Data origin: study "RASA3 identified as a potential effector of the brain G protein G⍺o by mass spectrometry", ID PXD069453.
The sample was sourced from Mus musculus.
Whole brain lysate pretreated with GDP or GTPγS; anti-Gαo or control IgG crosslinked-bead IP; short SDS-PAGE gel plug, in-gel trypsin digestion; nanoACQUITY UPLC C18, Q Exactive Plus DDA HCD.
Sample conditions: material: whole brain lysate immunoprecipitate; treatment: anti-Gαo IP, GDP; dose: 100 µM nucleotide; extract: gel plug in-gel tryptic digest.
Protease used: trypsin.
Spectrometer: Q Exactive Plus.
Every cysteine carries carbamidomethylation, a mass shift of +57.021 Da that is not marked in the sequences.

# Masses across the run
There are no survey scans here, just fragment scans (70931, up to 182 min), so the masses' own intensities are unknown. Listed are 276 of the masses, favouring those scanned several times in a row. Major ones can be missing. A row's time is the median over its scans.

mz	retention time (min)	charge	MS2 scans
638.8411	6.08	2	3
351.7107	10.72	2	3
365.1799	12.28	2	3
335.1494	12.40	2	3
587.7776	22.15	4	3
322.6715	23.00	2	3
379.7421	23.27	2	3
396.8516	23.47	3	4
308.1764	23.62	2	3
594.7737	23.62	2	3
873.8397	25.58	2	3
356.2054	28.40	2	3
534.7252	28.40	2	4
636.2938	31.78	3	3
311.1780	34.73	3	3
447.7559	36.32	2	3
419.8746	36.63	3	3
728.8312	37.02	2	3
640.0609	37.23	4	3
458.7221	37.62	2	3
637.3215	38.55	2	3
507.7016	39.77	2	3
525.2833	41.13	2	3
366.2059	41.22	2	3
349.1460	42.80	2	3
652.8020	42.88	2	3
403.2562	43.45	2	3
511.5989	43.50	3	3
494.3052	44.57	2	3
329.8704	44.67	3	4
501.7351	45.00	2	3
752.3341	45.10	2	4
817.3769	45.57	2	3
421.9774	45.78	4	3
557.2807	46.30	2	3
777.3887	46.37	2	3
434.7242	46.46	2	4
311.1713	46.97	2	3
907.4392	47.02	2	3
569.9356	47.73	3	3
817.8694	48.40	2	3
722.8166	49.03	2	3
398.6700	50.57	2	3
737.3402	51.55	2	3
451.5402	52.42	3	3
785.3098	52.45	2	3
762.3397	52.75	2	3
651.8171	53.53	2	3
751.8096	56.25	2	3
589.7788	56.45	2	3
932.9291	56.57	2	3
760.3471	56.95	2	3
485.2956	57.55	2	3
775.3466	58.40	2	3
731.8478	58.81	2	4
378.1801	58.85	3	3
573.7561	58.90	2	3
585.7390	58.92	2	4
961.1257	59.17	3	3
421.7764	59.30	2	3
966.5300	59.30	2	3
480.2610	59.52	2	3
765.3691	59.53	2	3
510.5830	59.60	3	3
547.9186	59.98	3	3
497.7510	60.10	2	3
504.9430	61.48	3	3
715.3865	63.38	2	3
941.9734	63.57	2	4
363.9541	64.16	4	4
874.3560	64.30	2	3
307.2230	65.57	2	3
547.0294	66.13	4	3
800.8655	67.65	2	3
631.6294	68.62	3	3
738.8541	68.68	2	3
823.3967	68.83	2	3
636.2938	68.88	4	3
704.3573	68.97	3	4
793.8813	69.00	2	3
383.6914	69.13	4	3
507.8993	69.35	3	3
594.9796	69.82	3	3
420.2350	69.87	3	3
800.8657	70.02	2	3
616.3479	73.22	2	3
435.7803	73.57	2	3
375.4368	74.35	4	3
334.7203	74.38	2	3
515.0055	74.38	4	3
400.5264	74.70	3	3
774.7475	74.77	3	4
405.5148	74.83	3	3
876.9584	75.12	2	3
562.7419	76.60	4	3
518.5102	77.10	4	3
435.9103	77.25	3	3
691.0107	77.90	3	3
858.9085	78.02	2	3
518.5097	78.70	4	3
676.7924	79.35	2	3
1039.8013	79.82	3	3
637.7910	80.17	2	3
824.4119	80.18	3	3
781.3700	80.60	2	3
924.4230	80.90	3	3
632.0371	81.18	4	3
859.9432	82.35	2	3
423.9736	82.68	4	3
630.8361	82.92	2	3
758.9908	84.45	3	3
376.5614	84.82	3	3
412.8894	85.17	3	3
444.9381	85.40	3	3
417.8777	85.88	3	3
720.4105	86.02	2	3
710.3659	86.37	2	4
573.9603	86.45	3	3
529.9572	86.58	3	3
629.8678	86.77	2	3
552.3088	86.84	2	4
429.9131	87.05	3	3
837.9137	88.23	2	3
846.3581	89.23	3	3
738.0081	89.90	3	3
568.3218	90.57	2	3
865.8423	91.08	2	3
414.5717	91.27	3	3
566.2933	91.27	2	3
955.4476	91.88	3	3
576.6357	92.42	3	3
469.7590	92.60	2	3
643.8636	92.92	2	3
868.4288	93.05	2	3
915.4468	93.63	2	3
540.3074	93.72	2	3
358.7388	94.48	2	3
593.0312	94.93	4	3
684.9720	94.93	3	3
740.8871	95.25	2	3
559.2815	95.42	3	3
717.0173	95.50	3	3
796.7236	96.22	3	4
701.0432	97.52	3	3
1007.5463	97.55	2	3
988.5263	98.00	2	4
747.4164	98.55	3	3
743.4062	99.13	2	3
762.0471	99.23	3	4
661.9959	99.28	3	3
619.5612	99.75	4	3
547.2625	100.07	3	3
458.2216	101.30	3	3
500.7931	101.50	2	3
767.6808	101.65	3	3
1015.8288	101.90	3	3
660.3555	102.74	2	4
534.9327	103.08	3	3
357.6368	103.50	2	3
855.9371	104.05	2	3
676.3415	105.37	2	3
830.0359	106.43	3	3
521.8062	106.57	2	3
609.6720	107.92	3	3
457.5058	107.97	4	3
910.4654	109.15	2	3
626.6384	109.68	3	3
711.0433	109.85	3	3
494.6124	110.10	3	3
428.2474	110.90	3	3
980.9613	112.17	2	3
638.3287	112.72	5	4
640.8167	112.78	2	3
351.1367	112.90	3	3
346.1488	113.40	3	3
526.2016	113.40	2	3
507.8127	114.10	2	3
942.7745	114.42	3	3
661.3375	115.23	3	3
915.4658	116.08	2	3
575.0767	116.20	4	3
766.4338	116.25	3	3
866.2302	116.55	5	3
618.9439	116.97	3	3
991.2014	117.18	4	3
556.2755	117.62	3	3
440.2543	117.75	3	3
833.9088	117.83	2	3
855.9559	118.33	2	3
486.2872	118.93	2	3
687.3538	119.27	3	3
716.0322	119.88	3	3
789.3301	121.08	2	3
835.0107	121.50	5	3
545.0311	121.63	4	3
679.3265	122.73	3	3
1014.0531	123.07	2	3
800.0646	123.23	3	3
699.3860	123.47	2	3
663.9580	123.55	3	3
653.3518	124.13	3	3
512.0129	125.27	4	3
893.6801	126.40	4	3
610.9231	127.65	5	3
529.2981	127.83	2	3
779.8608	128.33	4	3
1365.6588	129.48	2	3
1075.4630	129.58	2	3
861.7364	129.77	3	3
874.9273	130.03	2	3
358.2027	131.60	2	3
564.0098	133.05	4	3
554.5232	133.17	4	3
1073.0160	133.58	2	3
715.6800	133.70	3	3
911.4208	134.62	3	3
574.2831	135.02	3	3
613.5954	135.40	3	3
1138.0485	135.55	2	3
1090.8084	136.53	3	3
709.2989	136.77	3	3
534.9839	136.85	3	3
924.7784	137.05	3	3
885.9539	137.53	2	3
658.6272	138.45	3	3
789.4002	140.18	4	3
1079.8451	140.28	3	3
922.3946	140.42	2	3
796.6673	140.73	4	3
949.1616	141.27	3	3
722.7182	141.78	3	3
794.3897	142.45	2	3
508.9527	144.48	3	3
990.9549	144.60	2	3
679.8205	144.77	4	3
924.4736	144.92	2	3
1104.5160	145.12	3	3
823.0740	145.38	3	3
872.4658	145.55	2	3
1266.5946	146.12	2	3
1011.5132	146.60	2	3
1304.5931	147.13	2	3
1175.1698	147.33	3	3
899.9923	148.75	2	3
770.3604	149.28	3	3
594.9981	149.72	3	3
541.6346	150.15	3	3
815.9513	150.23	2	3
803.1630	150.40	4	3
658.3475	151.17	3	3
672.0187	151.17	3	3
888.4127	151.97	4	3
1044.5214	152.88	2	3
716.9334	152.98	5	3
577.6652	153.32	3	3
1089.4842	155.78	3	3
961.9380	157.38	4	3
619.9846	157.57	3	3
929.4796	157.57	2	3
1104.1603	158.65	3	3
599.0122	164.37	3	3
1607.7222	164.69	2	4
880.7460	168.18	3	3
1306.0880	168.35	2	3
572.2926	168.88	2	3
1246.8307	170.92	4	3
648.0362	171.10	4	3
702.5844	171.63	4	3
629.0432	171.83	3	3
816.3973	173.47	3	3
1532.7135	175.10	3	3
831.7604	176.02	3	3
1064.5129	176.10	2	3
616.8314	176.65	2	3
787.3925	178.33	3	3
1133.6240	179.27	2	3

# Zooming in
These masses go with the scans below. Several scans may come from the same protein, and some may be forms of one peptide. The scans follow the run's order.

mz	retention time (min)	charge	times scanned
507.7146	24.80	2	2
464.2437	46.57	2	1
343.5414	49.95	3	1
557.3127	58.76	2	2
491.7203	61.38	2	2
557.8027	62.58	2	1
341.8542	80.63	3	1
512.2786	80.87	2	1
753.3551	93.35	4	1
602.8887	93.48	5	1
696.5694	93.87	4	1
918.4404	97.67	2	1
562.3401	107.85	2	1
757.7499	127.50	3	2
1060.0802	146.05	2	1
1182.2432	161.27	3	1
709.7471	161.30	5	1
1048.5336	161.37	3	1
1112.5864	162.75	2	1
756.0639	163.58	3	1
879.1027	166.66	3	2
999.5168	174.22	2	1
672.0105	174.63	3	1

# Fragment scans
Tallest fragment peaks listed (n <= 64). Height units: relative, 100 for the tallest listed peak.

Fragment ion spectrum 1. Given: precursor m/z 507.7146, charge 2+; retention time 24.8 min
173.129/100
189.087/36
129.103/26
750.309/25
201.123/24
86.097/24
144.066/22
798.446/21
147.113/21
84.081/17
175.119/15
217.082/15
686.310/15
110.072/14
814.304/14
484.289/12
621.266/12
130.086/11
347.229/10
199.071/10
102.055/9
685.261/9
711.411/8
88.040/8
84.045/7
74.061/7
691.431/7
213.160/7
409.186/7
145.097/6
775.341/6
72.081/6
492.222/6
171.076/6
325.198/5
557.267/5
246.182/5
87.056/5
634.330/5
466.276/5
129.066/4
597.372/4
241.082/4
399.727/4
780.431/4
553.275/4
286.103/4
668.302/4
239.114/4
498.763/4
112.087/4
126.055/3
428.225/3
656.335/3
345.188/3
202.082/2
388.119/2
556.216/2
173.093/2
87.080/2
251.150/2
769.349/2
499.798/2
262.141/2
Peak labels: y1 = 175.119, y3 = 409.186, y4 = 556.216, y5 = 685.261, y6 = 814.304, b2 = 201.123, y3-CH4SO = 345.188, y4-CH4SO = 492.222, y5-CH4SO = 621.266, y6-CH4SO = 750.309, a2 = 173.129, imm E-H2O = 84.045, imm L/I = 86.097, imm E = 102.055, imm R-NH3 = 112.087
Assignment: SLEEM(ox)SM(ox)R - 99%
From: Unconventional myosin-XVIIIa (Myo18a, Q9JMH9)

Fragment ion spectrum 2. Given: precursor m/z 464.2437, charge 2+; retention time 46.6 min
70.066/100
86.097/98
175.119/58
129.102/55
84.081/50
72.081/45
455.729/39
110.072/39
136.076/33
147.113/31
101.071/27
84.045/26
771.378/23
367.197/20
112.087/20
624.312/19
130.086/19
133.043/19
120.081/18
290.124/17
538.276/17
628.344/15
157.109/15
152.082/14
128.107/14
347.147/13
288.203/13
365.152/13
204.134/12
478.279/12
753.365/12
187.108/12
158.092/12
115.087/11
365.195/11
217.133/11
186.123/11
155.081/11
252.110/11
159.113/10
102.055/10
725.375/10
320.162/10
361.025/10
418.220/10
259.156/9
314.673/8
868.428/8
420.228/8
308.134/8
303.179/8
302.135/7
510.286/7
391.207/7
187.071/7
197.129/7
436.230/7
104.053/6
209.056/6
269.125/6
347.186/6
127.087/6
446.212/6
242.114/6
Peak labels: y1 = 175.119, y2 = 303.179, y5 = 624.312, y6 = 771.378, b3 = 391.207, b4 = 538.276, b6 = 753.365, y1-H2O = 157.109, y1-NH3 = 158.092, a6 = 725.375, precursor-NH3^2+ = 455.729, imm Q-NH3 = 84.045, imm Q = 101.071, imm R-NH3 = 112.087, imm F = 120.081
Assignment: RFSFSQR - 99%
From: Unconventional myosin-XVIIIa (Myo18a, Q9JMH9)

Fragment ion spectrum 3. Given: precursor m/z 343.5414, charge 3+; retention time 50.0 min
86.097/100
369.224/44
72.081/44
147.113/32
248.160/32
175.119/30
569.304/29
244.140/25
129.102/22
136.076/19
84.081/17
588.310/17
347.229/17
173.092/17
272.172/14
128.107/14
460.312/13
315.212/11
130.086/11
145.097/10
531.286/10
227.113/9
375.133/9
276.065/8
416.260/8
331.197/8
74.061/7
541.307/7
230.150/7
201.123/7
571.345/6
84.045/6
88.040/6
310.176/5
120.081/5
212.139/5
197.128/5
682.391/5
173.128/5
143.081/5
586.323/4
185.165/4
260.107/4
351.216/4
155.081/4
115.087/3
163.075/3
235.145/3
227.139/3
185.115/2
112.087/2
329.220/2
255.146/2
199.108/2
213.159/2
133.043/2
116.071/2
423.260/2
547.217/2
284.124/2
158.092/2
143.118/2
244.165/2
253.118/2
Peak labels: y1 = 147.113, y1^2+ = 74.061, y2 = 248.160, y3 = 347.229, y4 = 460.312, b2 = 244.140, b5 = 569.304, b6 = 682.391, y1-H2O = 129.102, y1-NH3 = 130.086, y2-H2O = 230.150, y2-NH3^2+ = 116.071, y3-H2O = 329.220, y5-H2O = 571.345, b2-NH3 = 227.113, a3 = 315.212, a5 = 541.307, int(VT-CO) = 173.128, int(LV-CO) = 185.165, int(VP) = 197.128, int(VT) = 201.123, int(LV) = 213.159, imm V = 72.081, imm E-H2O = 84.045, imm K-NH3 = 84.081, imm L/I = 86.097, imm R-NH3 = 112.087
Assignment: SRVPELVTK - 99%
From: Unconventional myosin-XVIIIa (Myo18a, Q9JMH9)

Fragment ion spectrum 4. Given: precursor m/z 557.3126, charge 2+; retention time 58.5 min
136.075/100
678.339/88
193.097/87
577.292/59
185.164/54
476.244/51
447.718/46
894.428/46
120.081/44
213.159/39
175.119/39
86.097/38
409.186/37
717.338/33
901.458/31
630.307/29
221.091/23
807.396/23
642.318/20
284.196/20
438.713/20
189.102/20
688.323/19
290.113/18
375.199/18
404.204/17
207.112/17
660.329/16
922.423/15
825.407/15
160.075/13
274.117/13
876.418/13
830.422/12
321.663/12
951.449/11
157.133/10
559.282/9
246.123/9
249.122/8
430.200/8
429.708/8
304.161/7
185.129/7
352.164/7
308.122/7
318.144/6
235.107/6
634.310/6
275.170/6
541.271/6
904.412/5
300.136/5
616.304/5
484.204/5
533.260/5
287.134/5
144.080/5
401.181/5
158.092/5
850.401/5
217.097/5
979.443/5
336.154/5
Peak labels: y2 = 275.170, y4 = 533.260, y5 = 630.307, y6 = 717.338, y7 = 830.422, y8 = 901.458, b2 = 213.159, b3 = 284.196, a2 = 185.164, int(PEEQ) = 484.204, imm L/I = 86.097
Assignment: VLAISPEEQK - 99%
From: Unconventional myosin-XVIIIa (Myo18a, Q9JMH9)

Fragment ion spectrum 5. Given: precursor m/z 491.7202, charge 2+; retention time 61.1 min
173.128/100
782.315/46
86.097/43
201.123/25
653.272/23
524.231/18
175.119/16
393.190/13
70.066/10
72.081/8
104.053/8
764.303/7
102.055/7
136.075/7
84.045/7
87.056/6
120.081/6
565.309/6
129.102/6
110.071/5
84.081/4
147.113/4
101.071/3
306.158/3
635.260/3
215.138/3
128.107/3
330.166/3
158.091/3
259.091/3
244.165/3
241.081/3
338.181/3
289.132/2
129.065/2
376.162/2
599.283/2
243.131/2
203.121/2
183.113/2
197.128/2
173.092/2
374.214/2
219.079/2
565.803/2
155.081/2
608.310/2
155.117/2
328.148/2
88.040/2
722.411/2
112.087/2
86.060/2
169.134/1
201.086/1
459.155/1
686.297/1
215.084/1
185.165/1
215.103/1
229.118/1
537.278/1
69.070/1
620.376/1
Against scan 1, the neutral mass is about 31.99 Da lighter. Shared peaks include that scan's b2 and y1. Moved by the same mass: that scan's y4 to 524.231, y5 to 653.272, y6 to 782.315.
Peak labels: y1 = 175.119, y2 = 306.158, y3 = 393.190, y4 = 524.231, y5 = 653.272, y6 = 782.315, b2 = 201.123, b3 = 330.166, y1-NH3 = 158.091, y2-NH3 = 289.132, y3-NH3 = 376.162, y5-H2O = 635.260, y6-H2O = 764.303, b2-H2O = 183.113, a2 = 173.128, int(LE-CO) = 215.138, int(MS) = 219.079, int(EE-H2O) = 241.081, int(LE) = 243.131, int(EE) = 259.091, imm E-H2O = 84.045, imm L/I = 86.097, imm E = 102.055, imm M = 104.053, imm R-NH3 = 112.087
Assignment: SLEEMSMR - 99%
From: Unconventional myosin-XVIIIa (Myo18a, Q9JMH9)

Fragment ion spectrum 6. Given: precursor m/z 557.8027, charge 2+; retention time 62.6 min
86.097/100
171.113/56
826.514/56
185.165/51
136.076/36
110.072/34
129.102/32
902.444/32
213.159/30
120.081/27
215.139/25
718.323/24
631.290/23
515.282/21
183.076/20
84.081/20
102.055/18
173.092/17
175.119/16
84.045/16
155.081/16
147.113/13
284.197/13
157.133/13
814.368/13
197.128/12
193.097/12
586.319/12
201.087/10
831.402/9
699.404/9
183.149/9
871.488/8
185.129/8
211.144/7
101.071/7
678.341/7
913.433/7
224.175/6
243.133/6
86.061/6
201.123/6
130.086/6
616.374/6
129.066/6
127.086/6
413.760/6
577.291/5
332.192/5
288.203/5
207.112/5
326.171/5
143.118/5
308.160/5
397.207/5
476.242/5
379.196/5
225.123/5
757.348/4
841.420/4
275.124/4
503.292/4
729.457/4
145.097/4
Against scan 4, this peptide measures about 0.98 Da heavier. The peaks in common include that scan's b2 and b3. Shifted by that mass: scan 4's y5 to 631.290, y6 to 718.323, y7 to 831.402, y8 to 902.444.
Peak labels: y1 = 147.113, y5 = 631.290, y6 = 718.323, y7 = 831.402, y8 = 902.444, b2 = 213.159, b3 = 284.197, y1-H2O = 129.102, y1-NH3 = 130.086, a2 = 185.165, imm E-H2O = 84.045, imm K-NH3 = 84.081, imm L/I = 86.097, imm E = 102.055
Assignment: VLAISPEEQ(deam)K - 95%
From: Unconventional myosin-XVIIIa (Myo18a, Q9JMH9)

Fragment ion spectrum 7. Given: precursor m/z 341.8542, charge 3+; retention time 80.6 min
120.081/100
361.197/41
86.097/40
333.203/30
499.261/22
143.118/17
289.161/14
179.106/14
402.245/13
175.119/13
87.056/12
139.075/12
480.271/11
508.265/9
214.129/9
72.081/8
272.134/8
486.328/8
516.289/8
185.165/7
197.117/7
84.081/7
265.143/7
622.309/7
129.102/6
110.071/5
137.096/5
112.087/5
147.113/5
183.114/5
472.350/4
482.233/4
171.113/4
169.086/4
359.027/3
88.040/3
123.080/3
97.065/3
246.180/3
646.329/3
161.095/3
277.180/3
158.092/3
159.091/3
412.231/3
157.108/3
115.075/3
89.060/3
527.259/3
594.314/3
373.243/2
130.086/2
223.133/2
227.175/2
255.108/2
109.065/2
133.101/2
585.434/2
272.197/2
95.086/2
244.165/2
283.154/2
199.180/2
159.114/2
Peak labels: y1 = 175.119, y2 = 289.161, y3 = 402.245, y4 = 516.289, b2 = 214.129, b3 = 361.197, b4 = 508.265, b5 = 622.309, y1-H2O = 157.108, y1-NH3 = 158.092, y2-NH3 = 272.134, y4-NH3 = 499.261, y5-NH3 = 646.329, a3 = 333.203, a4 = 480.271, a5 = 594.314, imm L/I = 86.097, imm N = 87.056, imm R-NH3 = 112.087, imm F = 120.081
Assignment: RGFFNLNR - 99%
From: Unconventional myosin-XVIIIa (Myo18a, Q9JMH9)

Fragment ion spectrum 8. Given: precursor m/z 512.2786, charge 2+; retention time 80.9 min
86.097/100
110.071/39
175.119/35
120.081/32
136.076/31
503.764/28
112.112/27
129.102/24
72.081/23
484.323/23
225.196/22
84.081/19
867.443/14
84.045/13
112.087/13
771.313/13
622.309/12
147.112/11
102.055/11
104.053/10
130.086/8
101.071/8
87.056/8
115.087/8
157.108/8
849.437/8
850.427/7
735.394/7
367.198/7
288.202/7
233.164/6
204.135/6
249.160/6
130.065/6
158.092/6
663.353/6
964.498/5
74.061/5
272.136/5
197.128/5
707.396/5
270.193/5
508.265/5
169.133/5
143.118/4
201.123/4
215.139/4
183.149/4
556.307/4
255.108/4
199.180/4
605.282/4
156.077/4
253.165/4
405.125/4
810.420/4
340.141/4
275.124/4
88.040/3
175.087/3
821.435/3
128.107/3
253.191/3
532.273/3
The same neutral mass as scan 7, at another charge and at about the same time. Shared peaks include scan 7's b4, b5 and y1.
Peak labels: y1 = 175.119, y5 = 663.353, y6 = 810.420, y7 = 867.443, b4 = 508.265, b5 = 622.309, b6 = 735.394, b7 = 849.437, y1-H2O = 157.108, y1-NH3 = 158.092, y2-NH3 = 272.136, y7-NH3 = 850.427, b5-NH3 = 605.282, a6 = 707.396, a7 = 821.435, precursor-NH3^2+ = 503.764, imm L/I = 86.097, imm N = 87.056, imm R-NH3 = 112.087, imm F = 120.081
Assignment: RGFFNLNR - 99%
From: Unconventional myosin-XVIIIa (Myo18a, Q9JMH9)

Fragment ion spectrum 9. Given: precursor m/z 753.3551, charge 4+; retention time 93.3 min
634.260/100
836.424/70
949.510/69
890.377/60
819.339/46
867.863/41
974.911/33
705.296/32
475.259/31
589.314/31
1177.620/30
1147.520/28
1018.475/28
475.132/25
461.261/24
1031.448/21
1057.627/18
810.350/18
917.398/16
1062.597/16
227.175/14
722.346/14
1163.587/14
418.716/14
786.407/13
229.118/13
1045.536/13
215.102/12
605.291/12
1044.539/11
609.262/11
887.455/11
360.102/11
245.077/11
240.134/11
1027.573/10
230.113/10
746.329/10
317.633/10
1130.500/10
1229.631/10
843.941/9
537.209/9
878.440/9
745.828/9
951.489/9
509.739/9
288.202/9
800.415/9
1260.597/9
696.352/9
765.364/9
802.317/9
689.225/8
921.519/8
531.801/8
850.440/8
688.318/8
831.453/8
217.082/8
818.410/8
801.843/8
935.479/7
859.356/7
Peak labels: y4 = 537.209, y5 = 634.260, y5^2+ = 317.633, y6 = 705.296, y7 = 819.339, y8 = 890.377, y9 = 1018.475, y9^2+ = 509.739, y10 = 1147.520, y11 = 1260.597, y12^2+ = 688.318, y13^2+ = 745.828, y14^2+ = 810.350, y15^2+ = 867.863, y16^2+ = 917.398, y17^2+ = 974.911, y18^2+ = 1031.448, b8 = 836.424, b8^2+ = 418.716, b9 = 949.510, b9^2+ = 475.259, b10 = 1062.597, b10^2+ = 531.801, b11 = 1177.620, b11^2+ = 589.314, y7-NH3 = 802.317, y14-NH3^2+ = 801.843, y15-NH3^2+ = 859.356, a9 = 921.519, int(DV) = 215.102, int(DE-CO) = 217.082, int(IL) = 227.175, int(LD) = 229.118, int(DE) = 245.077, int(DED) = 360.102, int(DEDD) = 475.132, y13^2+ M+1 = 746.329
Assignment: VKLDHDGAILDVDEDDIEKANAPSCDR - 99%
From: Unconventional myosin-XVIIIa (Myo18a, Q9JMH9)

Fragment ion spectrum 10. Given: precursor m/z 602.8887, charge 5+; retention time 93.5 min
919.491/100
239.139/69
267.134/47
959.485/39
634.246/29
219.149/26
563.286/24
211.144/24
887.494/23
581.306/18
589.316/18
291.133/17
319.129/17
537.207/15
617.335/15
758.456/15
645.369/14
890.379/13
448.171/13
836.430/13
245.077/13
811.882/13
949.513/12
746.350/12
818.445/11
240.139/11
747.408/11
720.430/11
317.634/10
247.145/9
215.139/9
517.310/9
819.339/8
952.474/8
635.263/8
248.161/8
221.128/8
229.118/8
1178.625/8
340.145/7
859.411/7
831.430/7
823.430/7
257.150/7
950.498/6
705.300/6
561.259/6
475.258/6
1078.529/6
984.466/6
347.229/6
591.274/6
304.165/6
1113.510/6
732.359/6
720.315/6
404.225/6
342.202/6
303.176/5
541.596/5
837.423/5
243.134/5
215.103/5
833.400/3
Same neutral mass as scan 9, at another charge and at about the same time. Shared peaks include that scan's b9, b9^2+, b11^2+, y4, y5^2+, y6, y7 and y8.
Peak labels: y4 = 537.207, y5^2+ = 317.634, y6 = 705.300, y7 = 819.339, y8 = 890.379, b8 = 836.430, b9 = 949.513, b9^2+ = 475.258, b11^2+ = 589.316, b2-NH3 = 211.144
Assignment: VKLDHDGAILDVDEDDIEKANAPSCDR - 90%
From: Unconventional myosin-XVIIIa (Myo18a, Q9JMH9)

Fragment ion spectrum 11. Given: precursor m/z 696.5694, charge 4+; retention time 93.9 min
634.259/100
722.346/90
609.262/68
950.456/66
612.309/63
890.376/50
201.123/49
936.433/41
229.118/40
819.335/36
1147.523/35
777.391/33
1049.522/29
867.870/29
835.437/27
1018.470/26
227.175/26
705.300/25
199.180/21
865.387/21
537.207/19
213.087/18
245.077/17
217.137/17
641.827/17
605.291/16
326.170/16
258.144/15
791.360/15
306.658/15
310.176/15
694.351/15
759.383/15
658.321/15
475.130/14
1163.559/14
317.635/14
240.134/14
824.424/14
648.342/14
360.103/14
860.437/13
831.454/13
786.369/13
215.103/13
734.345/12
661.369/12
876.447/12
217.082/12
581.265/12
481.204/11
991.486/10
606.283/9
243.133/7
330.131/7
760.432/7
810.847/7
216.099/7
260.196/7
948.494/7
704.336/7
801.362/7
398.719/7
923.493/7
Compared with scan 9, this peptide measures about 227.14 Da lighter. The peaks in common include scan 9's y5, y5^2+, y6, y7, y8, y9, y10 and y15^2+. Shifted by that mass: scan 9's b10 to 835.437 (b8 here), b11 to 950.456 (b9 here).
Peak labels: y4 = 537.207, y5 = 634.259, y5^2+ = 317.635, y6 = 705.300, y7 = 819.335, y8 = 890.376, y9 = 1018.470, y10 = 1147.523, y15^2+ = 867.870, b2 = 229.118, b4 = 481.204, b6 = 609.262, b7 = 722.346, b8 = 835.437, b9 = 950.456, b10 = 1049.522, y3-NH3^2+ = 217.082, b7-H2O = 704.336, a2 = 201.123, a6 = 581.265, a7 = 694.351, int(IL-CO) = 199.180, int(DV) = 215.103, int(IL) = 227.175, int(EK-H2O) = 240.134, int(IE) = 243.133, int(DE) = 245.077, int(EK) = 258.144, int(DVD) = 330.131, int(DED) = 360.103, int(DEDD) = 475.130
Assignment: LDHDGAILDVDEDDIEKANAPSCDR - 99%
From: Unconventional myosin-XVIIIa (Myo18a, Q9JMH9)

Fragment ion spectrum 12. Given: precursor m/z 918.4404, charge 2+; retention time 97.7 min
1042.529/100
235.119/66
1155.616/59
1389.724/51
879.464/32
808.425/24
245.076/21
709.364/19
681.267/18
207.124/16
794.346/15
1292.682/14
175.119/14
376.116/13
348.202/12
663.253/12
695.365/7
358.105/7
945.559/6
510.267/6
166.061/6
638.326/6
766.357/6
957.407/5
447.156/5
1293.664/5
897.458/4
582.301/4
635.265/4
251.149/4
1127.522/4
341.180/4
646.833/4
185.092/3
Peak labels: y1 = 175.119, y4 = 510.267, y5 = 638.326, y6 = 709.364, y7 = 808.425, y8 = 879.464, y9 = 1042.529, y10 = 1155.616, y11 = 1292.682, y11^2+ = 646.833, y12 = 1389.724, y12^2+ = 695.365, b2 = 245.076, b3 = 376.116, b4 = 447.156, b6 = 681.267, b7 = 794.346, b8 = 957.407, b10 = 1127.522, b3-H2O = 358.105, b6-H2O = 663.253, a7 = 766.357, int(PH-CO) = 207.124, int(PH) = 235.119, int(HI) = 251.149, int(PHI) = 348.202, int(PHIYA) = 582.301
Assignment: EDMAPHIYAVAQTAYR - 99%
From: Unconventional myosin-XVIIIa (Myo18a, Q9JMH9)

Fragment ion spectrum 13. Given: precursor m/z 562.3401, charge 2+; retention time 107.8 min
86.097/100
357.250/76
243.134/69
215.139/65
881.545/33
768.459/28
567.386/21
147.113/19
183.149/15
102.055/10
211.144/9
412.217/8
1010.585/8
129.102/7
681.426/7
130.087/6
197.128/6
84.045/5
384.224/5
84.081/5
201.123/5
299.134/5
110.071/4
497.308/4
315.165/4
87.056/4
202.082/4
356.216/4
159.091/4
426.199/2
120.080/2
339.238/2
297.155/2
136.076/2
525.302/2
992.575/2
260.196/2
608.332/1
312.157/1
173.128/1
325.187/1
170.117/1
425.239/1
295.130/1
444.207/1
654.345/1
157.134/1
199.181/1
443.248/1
Peak labels: y1 = 147.113, y2 = 260.196, y3 = 357.250, y5 = 567.386, y6 = 681.426, y7 = 768.459, y8 = 881.545, y9 = 1010.585, b2 = 243.134, b3 = 356.216, b4 = 443.248, b6 = 654.345, y1-H2O = 129.102, y1-NH3 = 130.087, y3-H2O = 339.238, y9-H2O = 992.575, b4-H2O = 425.239, a2 = 215.139, int(IS-CO) = 173.128, int(PI-CO) = 183.149, int(IS) = 201.123, int(SN) = 202.082, int(PI) = 211.144, int(ISN-H2O) = 297.155, int(SNP) = 299.134, int(ISN) = 315.165, int(NPI) = 325.187, int(ISNP) = 412.217, int(EISN) = 444.207, imm E-H2O = 84.045, imm K-NH3 = 84.081, imm L/I = 86.097, imm N = 87.056, imm E = 102.055
Assignment: LEISNPIPIK - 99%
From: Unconventional myosin-XVIIIa (Myo18a, Q9JMH9)

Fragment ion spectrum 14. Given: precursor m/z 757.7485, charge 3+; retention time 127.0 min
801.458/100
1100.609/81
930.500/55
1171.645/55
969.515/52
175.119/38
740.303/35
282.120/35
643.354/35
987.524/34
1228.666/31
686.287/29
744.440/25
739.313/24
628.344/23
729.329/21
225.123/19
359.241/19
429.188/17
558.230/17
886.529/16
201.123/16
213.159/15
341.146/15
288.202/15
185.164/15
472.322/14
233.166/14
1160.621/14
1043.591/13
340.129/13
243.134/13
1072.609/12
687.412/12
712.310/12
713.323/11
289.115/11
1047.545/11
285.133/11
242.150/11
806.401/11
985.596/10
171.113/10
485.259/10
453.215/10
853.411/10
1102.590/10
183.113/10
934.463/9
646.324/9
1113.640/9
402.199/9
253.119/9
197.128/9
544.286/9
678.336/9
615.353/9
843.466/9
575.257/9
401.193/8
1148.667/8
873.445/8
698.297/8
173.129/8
Peak labels: y1 = 175.119, y2 = 288.202, y3 = 359.241, y4 = 472.322, y6 = 687.412, y7 = 744.440, y8 = 801.458, y9 = 930.500, y10 = 1043.591, b6 = 544.286, b7 = 643.354, b9 = 843.466, b11 = 987.524, b12 = 1100.609, b13 = 1171.645, b14 = 1228.666, b11-H2O = 969.515, b11-H2O^2+ = 485.259, a12 = 1072.609, int(GL) = 171.113, int(TV-CO) = 173.129, int(TV-H2O) = 183.113, int(VL-CO) = 185.164, int(TV) = 201.123, int(VL) = 213.159, int(LE-H2O) = 225.123, int(QL) = 242.150, int(LE) = 243.134
Assignment: RAGSATVLSGSIAGLEGGSQLALR - 99%
From: Unconventional myosin-XVIIIa (Myo18a, Q9JMH9)

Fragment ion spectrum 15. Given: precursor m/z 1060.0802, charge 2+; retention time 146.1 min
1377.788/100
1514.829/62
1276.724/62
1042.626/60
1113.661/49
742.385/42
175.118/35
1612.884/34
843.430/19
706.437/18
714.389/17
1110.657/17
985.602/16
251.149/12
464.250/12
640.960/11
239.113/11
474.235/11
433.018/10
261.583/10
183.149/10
Peak labels: y1 = 175.118, y9 = 985.602, y10 = 1042.626, y11 = 1113.661, y12 = 1276.724, y14 = 1514.829, b7 = 742.385, b8 = 843.430, b5-H2O = 474.235, a7 = 714.389, int(HT) = 239.113, int(LH) = 251.149
Assignment: YGASLLHTYAGPSLLVLSTR - 90%
From: Unconventional myosin-XVIIIa (Myo18a, Q9JMH9)

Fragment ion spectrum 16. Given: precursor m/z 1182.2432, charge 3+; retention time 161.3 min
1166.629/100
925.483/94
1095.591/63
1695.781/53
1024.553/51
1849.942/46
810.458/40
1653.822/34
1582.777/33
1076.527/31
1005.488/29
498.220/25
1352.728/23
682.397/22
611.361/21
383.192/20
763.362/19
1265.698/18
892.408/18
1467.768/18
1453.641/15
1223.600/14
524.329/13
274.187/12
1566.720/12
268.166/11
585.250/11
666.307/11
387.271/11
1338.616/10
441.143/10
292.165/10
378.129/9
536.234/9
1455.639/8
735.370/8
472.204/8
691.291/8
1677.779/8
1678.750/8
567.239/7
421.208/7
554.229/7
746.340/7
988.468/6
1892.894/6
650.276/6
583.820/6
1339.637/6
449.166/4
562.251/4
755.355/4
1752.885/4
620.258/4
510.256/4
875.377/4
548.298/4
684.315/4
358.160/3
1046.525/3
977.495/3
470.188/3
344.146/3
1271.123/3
Peak labels: y2 = 274.187, y3 = 387.271, y4 = 524.329, y5 = 611.361, y6 = 682.397, y7 = 810.458, y8 = 925.483, y9 = 1024.553, y10 = 1095.591, y10^2+ = 548.298, y11 = 1166.629, y11^2+ = 583.820, y12 = 1265.698, y13 = 1352.728, y14 = 1467.768, y15 = 1582.777, y16 = 1653.822, y17 = 1752.885, y18 = 1849.942, y20^2+ = 1046.525, b2 = 292.165, b3 = 421.208, b4 = 536.234, b5 = 650.276, b6 = 763.362, b7 = 892.408, b8 = 1005.488, b9 = 1076.527, b10 = 1223.600, b11 = 1338.616, b12 = 1453.641, b13 = 1566.720, b14 = 1695.781, b6-NH3 = 746.340, b7-NH3 = 875.377, b8-NH3 = 988.468, b14-H2O = 1677.779, b14-NH3 = 1678.750, a6 = 735.370, a8 = 977.495, int(PVA) = 268.166, int(DDL) = 344.146, int(DLE) = 358.160, int(FDD) = 378.129, int(PVAD) = 383.192, int(AFDD) = 449.166, int(EDNI) = 472.204, int(PVADD) = 498.220, int(PVADDS) = 585.250
Assignment: YKEDNIELAFDDLEPVADDSVAAVDQASHLVR - 99%
From: Unconventional myosin-XVIIIa (Myo18a, Q9JMH9)

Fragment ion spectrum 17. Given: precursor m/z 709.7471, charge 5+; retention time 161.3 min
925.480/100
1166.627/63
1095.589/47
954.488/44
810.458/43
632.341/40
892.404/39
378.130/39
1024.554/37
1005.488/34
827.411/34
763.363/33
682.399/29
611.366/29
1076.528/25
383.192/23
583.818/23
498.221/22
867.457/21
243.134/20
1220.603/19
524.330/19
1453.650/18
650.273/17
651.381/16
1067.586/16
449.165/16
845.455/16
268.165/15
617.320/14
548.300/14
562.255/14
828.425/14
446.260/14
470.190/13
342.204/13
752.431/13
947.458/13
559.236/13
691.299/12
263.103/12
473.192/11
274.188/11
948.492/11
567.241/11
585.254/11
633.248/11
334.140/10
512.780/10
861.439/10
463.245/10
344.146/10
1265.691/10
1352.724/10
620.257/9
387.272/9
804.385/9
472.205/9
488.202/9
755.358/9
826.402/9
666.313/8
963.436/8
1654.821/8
Same neutral mass as scan 16, in a different charge state and at about the same time. The peaks in common include scan 16's y8, y9, y10, y10^2+, y11, y11^2+, y12 and y13.
Peak labels: y2 = 274.188, y3 = 387.272, y4 = 524.330, y5 = 611.366, y6 = 682.399, y7 = 810.458, y8 = 925.480, y8^2+ = 463.245, y9 = 1024.554, y9^2+ = 512.780, y10 = 1095.589, y10^2+ = 548.300, y11 = 1166.627, y11^2+ = 583.818, y12 = 1265.691, y13 = 1352.724, y16^2+ = 827.411, y18^3+ = 617.320, b5 = 650.273, b6 = 763.363, b7 = 892.404, b8 = 1005.488, b9 = 1076.528, b12 = 1453.650, b5-NH3 = 633.248, int(IE) = 243.134, int(FD) = 263.103, int(PVA) = 268.165, int(AFD) = 334.140, int(DDL) = 344.146, int(FDD) = 378.130, int(PVAD) = 383.192, int(AFDD) = 449.165, int(EDNI) = 472.205, int(PVADD) = 498.221, int(PVADDS) = 585.254
Assignment: YKEDNIELAFDDLEPVADDSVAAVDQASHLVR - 99%
From: Unconventional myosin-XVIIIa (Myo18a, Q9JMH9)

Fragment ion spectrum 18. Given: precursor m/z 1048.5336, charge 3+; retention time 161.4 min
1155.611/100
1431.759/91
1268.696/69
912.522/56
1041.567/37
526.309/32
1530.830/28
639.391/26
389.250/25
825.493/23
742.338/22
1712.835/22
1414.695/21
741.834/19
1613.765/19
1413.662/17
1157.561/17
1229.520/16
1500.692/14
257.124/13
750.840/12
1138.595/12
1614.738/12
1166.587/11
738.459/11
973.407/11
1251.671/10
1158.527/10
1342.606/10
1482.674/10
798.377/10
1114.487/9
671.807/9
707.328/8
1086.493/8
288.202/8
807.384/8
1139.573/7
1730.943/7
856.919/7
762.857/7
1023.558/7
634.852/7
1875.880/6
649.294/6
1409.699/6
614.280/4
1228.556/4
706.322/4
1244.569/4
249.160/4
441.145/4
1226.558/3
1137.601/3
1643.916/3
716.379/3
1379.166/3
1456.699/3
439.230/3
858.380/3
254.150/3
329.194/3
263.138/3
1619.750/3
Peak labels: y2 = 288.202, y3 = 389.250, y4 = 526.309, y5 = 639.391, y6 = 738.459, y7 = 825.493, y8 = 912.522, y9 = 1041.567, y10 = 1155.611, y11 = 1268.696, y11^2+ = 634.852, y12 = 1431.759, y12^2+ = 716.379, y13 = 1530.830, y14 = 1643.916, y15 = 1730.943, b3 = 257.124, b10 = 1114.487, b11 = 1229.520, b12 = 1342.606, b12^2+ = 671.807, b13^2+ = 707.328, b14 = 1500.692, b14^2+ = 750.840, b15 = 1613.765, b15^2+ = 807.384, b16 = 1712.835, b16^2+ = 856.919, b17 = 1875.880, y9-H2O = 1023.558, y10-H2O = 1137.601, y10-NH3 = 1138.595, y11-NH3 = 1251.671, b14-H2O = 1482.674, b14-H2O^2+ = 741.834, b14-NH3^2+ = 742.338, b15-H2O^2+ = 798.377, a10 = 1086.493, int(VY) = 263.138
Assignment: ANAPSCDRLEDLASLVYLNESSVLHTLR - 99%
From: Unconventional myosin-XVIIIa (Myo18a, Q9JMH9)

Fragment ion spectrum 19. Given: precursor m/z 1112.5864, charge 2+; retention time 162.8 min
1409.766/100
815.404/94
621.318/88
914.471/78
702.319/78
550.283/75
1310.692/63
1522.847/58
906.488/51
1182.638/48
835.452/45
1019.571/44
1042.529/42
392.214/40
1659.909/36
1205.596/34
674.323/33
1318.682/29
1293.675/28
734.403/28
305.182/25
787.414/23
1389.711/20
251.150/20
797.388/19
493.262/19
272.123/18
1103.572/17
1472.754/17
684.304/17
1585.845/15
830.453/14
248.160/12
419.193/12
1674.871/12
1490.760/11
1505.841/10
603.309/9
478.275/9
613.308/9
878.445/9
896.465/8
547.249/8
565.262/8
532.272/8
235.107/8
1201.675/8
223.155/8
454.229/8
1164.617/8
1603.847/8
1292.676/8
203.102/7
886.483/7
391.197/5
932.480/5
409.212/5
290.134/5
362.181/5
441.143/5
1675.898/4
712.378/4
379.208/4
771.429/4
Peak labels: y2 = 248.160, y3 = 305.182, y4 = 392.214, y5 = 493.262, y6 = 550.283, y7 = 621.318, y8 = 734.403, y9 = 835.452, y10 = 906.488, y11 = 1019.571, y12 = 1182.638, y13 = 1310.692, y14 = 1409.766, y15 = 1522.847, y16 = 1659.909, y16^2+ = 830.453, b2 = 203.102, b3 = 290.134, b5 = 565.262, b6 = 702.319, b7 = 815.404, b8 = 914.471, b9 = 1042.529, b10 = 1205.596, b11 = 1318.682, b12 = 1389.711, b13 = 1490.760, b14 = 1603.847, b15 = 1674.871, y6-H2O = 532.272, y12-H2O = 1164.617, y13-H2O = 1292.676, y13-NH3 = 1293.675, b3-H2O = 272.123, b4-H2O = 419.193, b5-H2O = 547.249, b6-H2O = 684.304, b7-H2O = 797.388, b8-H2O = 896.465, b13-H2O = 1472.754, b14-H2O = 1585.845, a6 = 674.323, a7 = 787.414, a8 = 886.483, precursor-H2O^2+ = 1103.572, int(HL-CO) = 223.155, int(SF) = 235.107, int(HL) = 251.150, int(QHL) = 379.208, int(VQY) = 391.197, int(QHLV) = 478.275
Assignment: TTSFQHLVQYLATIAGTSGTK - 99%
From: Unconventional myosin-XVIIIa (Myo18a, Q9JMH9)

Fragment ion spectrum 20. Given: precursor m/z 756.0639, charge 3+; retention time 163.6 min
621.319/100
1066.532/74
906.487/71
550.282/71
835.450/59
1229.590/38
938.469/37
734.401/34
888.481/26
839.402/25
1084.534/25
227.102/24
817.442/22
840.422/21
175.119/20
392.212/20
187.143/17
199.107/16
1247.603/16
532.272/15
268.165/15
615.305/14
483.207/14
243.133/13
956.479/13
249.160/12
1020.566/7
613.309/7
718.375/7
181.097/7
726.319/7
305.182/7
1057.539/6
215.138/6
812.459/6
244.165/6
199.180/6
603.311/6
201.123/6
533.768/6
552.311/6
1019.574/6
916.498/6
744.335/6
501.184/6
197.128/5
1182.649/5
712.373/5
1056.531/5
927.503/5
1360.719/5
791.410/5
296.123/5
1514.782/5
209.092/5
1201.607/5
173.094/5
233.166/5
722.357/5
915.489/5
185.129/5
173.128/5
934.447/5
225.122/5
Compared with scan 19, this peptide measures about 42.01 Da heavier. The peaks in common include that scan's y4, y6, y7, y8, y9, y10, y11 and y12. Shifted by that mass: that scan's b6 to 744.335, b8 to 956.479, b9 to 1084.534, b10 to 1247.603.
Peak labels: y3 = 305.182, y4 = 392.212, y6 = 550.282, y7 = 621.319, y8 = 734.401, y9 = 835.450, y10 = 906.487, y11 = 1019.574, y12 = 1182.649, b6 = 744.335, b8 = 956.479, b9 = 1084.534, b10 = 1247.603, y6-H2O = 532.272, y7-H2O = 603.311, y9-H2O = 817.442, y10-H2O = 888.481, b2-H2O = 227.102, b6-H2O = 726.319, b7-H2O = 839.402, b8-H2O = 938.469, b9-H2O = 1066.532, b9-H2O^2+ = 533.768, b10-H2O = 1229.590, b10-H2O^2+ = 615.305, b13-H2O = 1514.782, int(LA) = 185.129, int(TI-CO) = 187.143, int(TI-H2O) = 197.128, int(TI) = 215.138
Assignment: (ac)-TTSFQHLVQYLATIAGTSGTK - 85%
From: Unconventional myosin-XVIIIa (Myo18a, Q9JMH9)

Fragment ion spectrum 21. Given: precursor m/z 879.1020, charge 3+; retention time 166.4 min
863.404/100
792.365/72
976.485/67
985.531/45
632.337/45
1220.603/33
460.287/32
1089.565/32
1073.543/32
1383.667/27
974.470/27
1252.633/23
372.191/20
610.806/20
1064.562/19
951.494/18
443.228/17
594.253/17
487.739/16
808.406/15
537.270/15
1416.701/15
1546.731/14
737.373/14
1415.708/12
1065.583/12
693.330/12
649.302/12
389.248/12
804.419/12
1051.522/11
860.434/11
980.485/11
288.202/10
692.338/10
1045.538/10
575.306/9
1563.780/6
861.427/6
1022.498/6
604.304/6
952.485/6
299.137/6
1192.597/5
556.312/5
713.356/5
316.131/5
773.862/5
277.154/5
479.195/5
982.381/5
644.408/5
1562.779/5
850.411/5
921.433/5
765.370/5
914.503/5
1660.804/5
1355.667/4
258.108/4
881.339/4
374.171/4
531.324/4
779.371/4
Peak labels: y2 = 288.202, y3 = 389.248, y4 = 460.287, y5 = 575.306, y6 = 632.337, y7 = 792.365, y8 = 863.404, y9 = 976.485, y10 = 1089.565, y11 = 1252.633, y12 = 1415.708, y13 = 1562.779, b7 = 713.356, b8 = 860.434, b9 = 974.470, b9^2+ = 487.739, b10 = 1073.543, b10^2+ = 537.270, b11 = 1220.603, b11^2+ = 610.806, b12 = 1383.667, b12^2+ = 692.338, b13 = 1546.731, b13^2+ = 773.862, b18-NH3^2+ = 1022.498, a10 = 1045.538, a12 = 1355.667, int(YL) = 277.154, y12 M+1 = 1416.701, y13 M+1 = 1563.780
Assignment: RPASEATFNVFYYLLACGDATLR - 99%
From: Unconventional myosin-XVIIIa (Myo18a, Q9JMH9)

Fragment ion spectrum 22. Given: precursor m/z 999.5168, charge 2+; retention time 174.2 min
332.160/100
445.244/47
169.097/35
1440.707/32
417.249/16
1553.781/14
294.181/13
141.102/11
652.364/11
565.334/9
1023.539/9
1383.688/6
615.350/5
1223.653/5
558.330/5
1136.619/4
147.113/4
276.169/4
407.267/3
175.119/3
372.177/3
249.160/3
Peak labels: y1 = 147.113, y2 = 294.181, y3 = 407.267, y5 = 565.334, y6 = 652.364, y9 = 1023.539, y10 = 1136.619, y11 = 1223.653, y12 = 1383.688, y13 = 1440.707, y14 = 1553.781, b2 = 169.097, b3 = 332.160, b4 = 445.244, b5 = 558.330, b6 = 615.350, y2-H2O = 276.169, a2 = 141.102, a4 = 417.249, int(LEE) = 372.177
Assignment: (+26)-AAYLLGCSLEELSSAIFK - 90%
From: Unconventional myosin-XVIIIa (Myo18a, Q9JMH9)

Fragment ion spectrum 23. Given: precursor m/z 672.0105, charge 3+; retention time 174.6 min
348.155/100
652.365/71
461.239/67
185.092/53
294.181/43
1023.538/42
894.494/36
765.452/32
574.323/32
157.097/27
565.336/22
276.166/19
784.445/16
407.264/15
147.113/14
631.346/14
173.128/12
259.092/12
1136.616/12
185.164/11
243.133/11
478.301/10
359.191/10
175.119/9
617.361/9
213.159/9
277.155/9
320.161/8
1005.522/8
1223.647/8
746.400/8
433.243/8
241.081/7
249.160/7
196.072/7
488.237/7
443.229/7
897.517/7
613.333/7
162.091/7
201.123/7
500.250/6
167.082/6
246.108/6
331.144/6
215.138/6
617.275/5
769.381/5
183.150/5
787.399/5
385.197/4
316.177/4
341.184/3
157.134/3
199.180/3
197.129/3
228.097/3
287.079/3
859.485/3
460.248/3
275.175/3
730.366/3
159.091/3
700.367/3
Compared with scan 22, this peptide measures about 15.99 Da heavier. The peaks in common include that scan's y1, y2, y3, y5, y6, y9, y10 and y11. Moved by the same mass: that scan's b2 to 185.092, b3 to 348.155, b4 to 461.239, b5 to 574.323, b6 to 631.346.
Peak labels: y1 = 147.113, y2 = 294.181, y3 = 407.264, y4 = 478.301, y5 = 565.336, y6 = 652.365, y7 = 765.452, y8 = 894.494, y9 = 1023.538, y10 = 1136.616, y11 = 1223.647, b2 = 185.092, b3 = 348.155, b4 = 461.239, b5 = 574.323, b6 = 631.346, y2-NH3 = 277.155, y9-H2O = 1005.522, b2-H2O = 167.082, b4-H2O = 443.229, b6-H2O = 613.333, a2 = 157.097, a3 = 320.161, a4 = 433.243, int(SL-CO) = 173.128, int(SL) = 201.123, int(LE-CO) = 215.138, int(SSA-H2O) = 228.097, int(EE-H2O) = 241.081, int(LE) = 243.133, int(SSA) = 246.108, int(EE) = 259.092, int(LGC) = 331.144, int(LSSA) = 359.191
Assignment: (ac)-AAYLLGCSLEELSSAIFK - 90%
From: Unconventional myosin-XVIIIa (Myo18a, Q9JMH9)

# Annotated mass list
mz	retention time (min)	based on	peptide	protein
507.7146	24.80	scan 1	SLEEM(ox)SM(ox)R	Myo18a
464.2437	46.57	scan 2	RFSFSQR	Myo18a
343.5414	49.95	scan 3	SRVPELVTK	Myo18a
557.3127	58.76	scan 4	VLAISPEEQK	Myo18a
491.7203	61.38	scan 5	SLEEMSMR	Myo18a
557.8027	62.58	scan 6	VLAISPEEQ(deam)K	Myo18a
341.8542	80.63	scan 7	RGFFNLNR	Myo18a
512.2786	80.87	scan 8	RGFFNLNR	Myo18a
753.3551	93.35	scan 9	VKLDHDGAILDVDEDDIEKANAPSCDR	Myo18a
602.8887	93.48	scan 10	VKLDHDGAILDVDEDDIEKANAPSCDR	Myo18a
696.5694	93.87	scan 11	LDHDGAILDVDEDDIEKANAPSCDR	Myo18a
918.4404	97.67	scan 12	EDMAPHIYAVAQTAYR	Myo18a
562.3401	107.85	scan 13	LEISNPIPIK	Myo18a
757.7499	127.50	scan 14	RAGSATVLSGSIAGLEGGSQLALR	Myo18a
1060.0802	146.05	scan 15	YGASLLHTYAGPSLLVLSTR	Myo18a
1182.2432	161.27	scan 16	YKEDNIELAFDDLEPVADDSVAAVDQASHLVR	Myo18a
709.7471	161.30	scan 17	YKEDNIELAFDDLEPVADDSVAAVDQASHLVR	Myo18a
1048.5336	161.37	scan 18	ANAPSCDRLEDLASLVYLNESSVLHTLR	Myo18a
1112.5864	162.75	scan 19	TTSFQHLVQYLATIAGTSGTK	Myo18a
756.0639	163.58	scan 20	(ac)-TTSFQHLVQYLATIAGTSGTK	Myo18a
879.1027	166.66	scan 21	RPASEATFNVFYYLLACGDATLR	Myo18a
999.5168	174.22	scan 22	(+26)-AAYLLGCSLEELSSAIFK	Myo18a
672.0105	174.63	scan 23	(ac)-AAYLLGCSLEELSSAIFK	Myo18a

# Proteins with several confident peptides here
- Scans 1, 2, 3, 4, 5, 6, 7, 8, 9, 10, 11, 12, 13, 14, 15, 16, 17, 18, 19, 20, 21, 22 and 23: 16 peptides of Unconventional myosin-XVIIIa (Myo18a, Q9JMH9). These scans cover residues 35-50, 60-69, 138-144, 191-199, 380-426, 429-448, 468-483, 505-525, 588-610, 651-660, 698-715, 833-864 and 973-996 of its 2050 residues.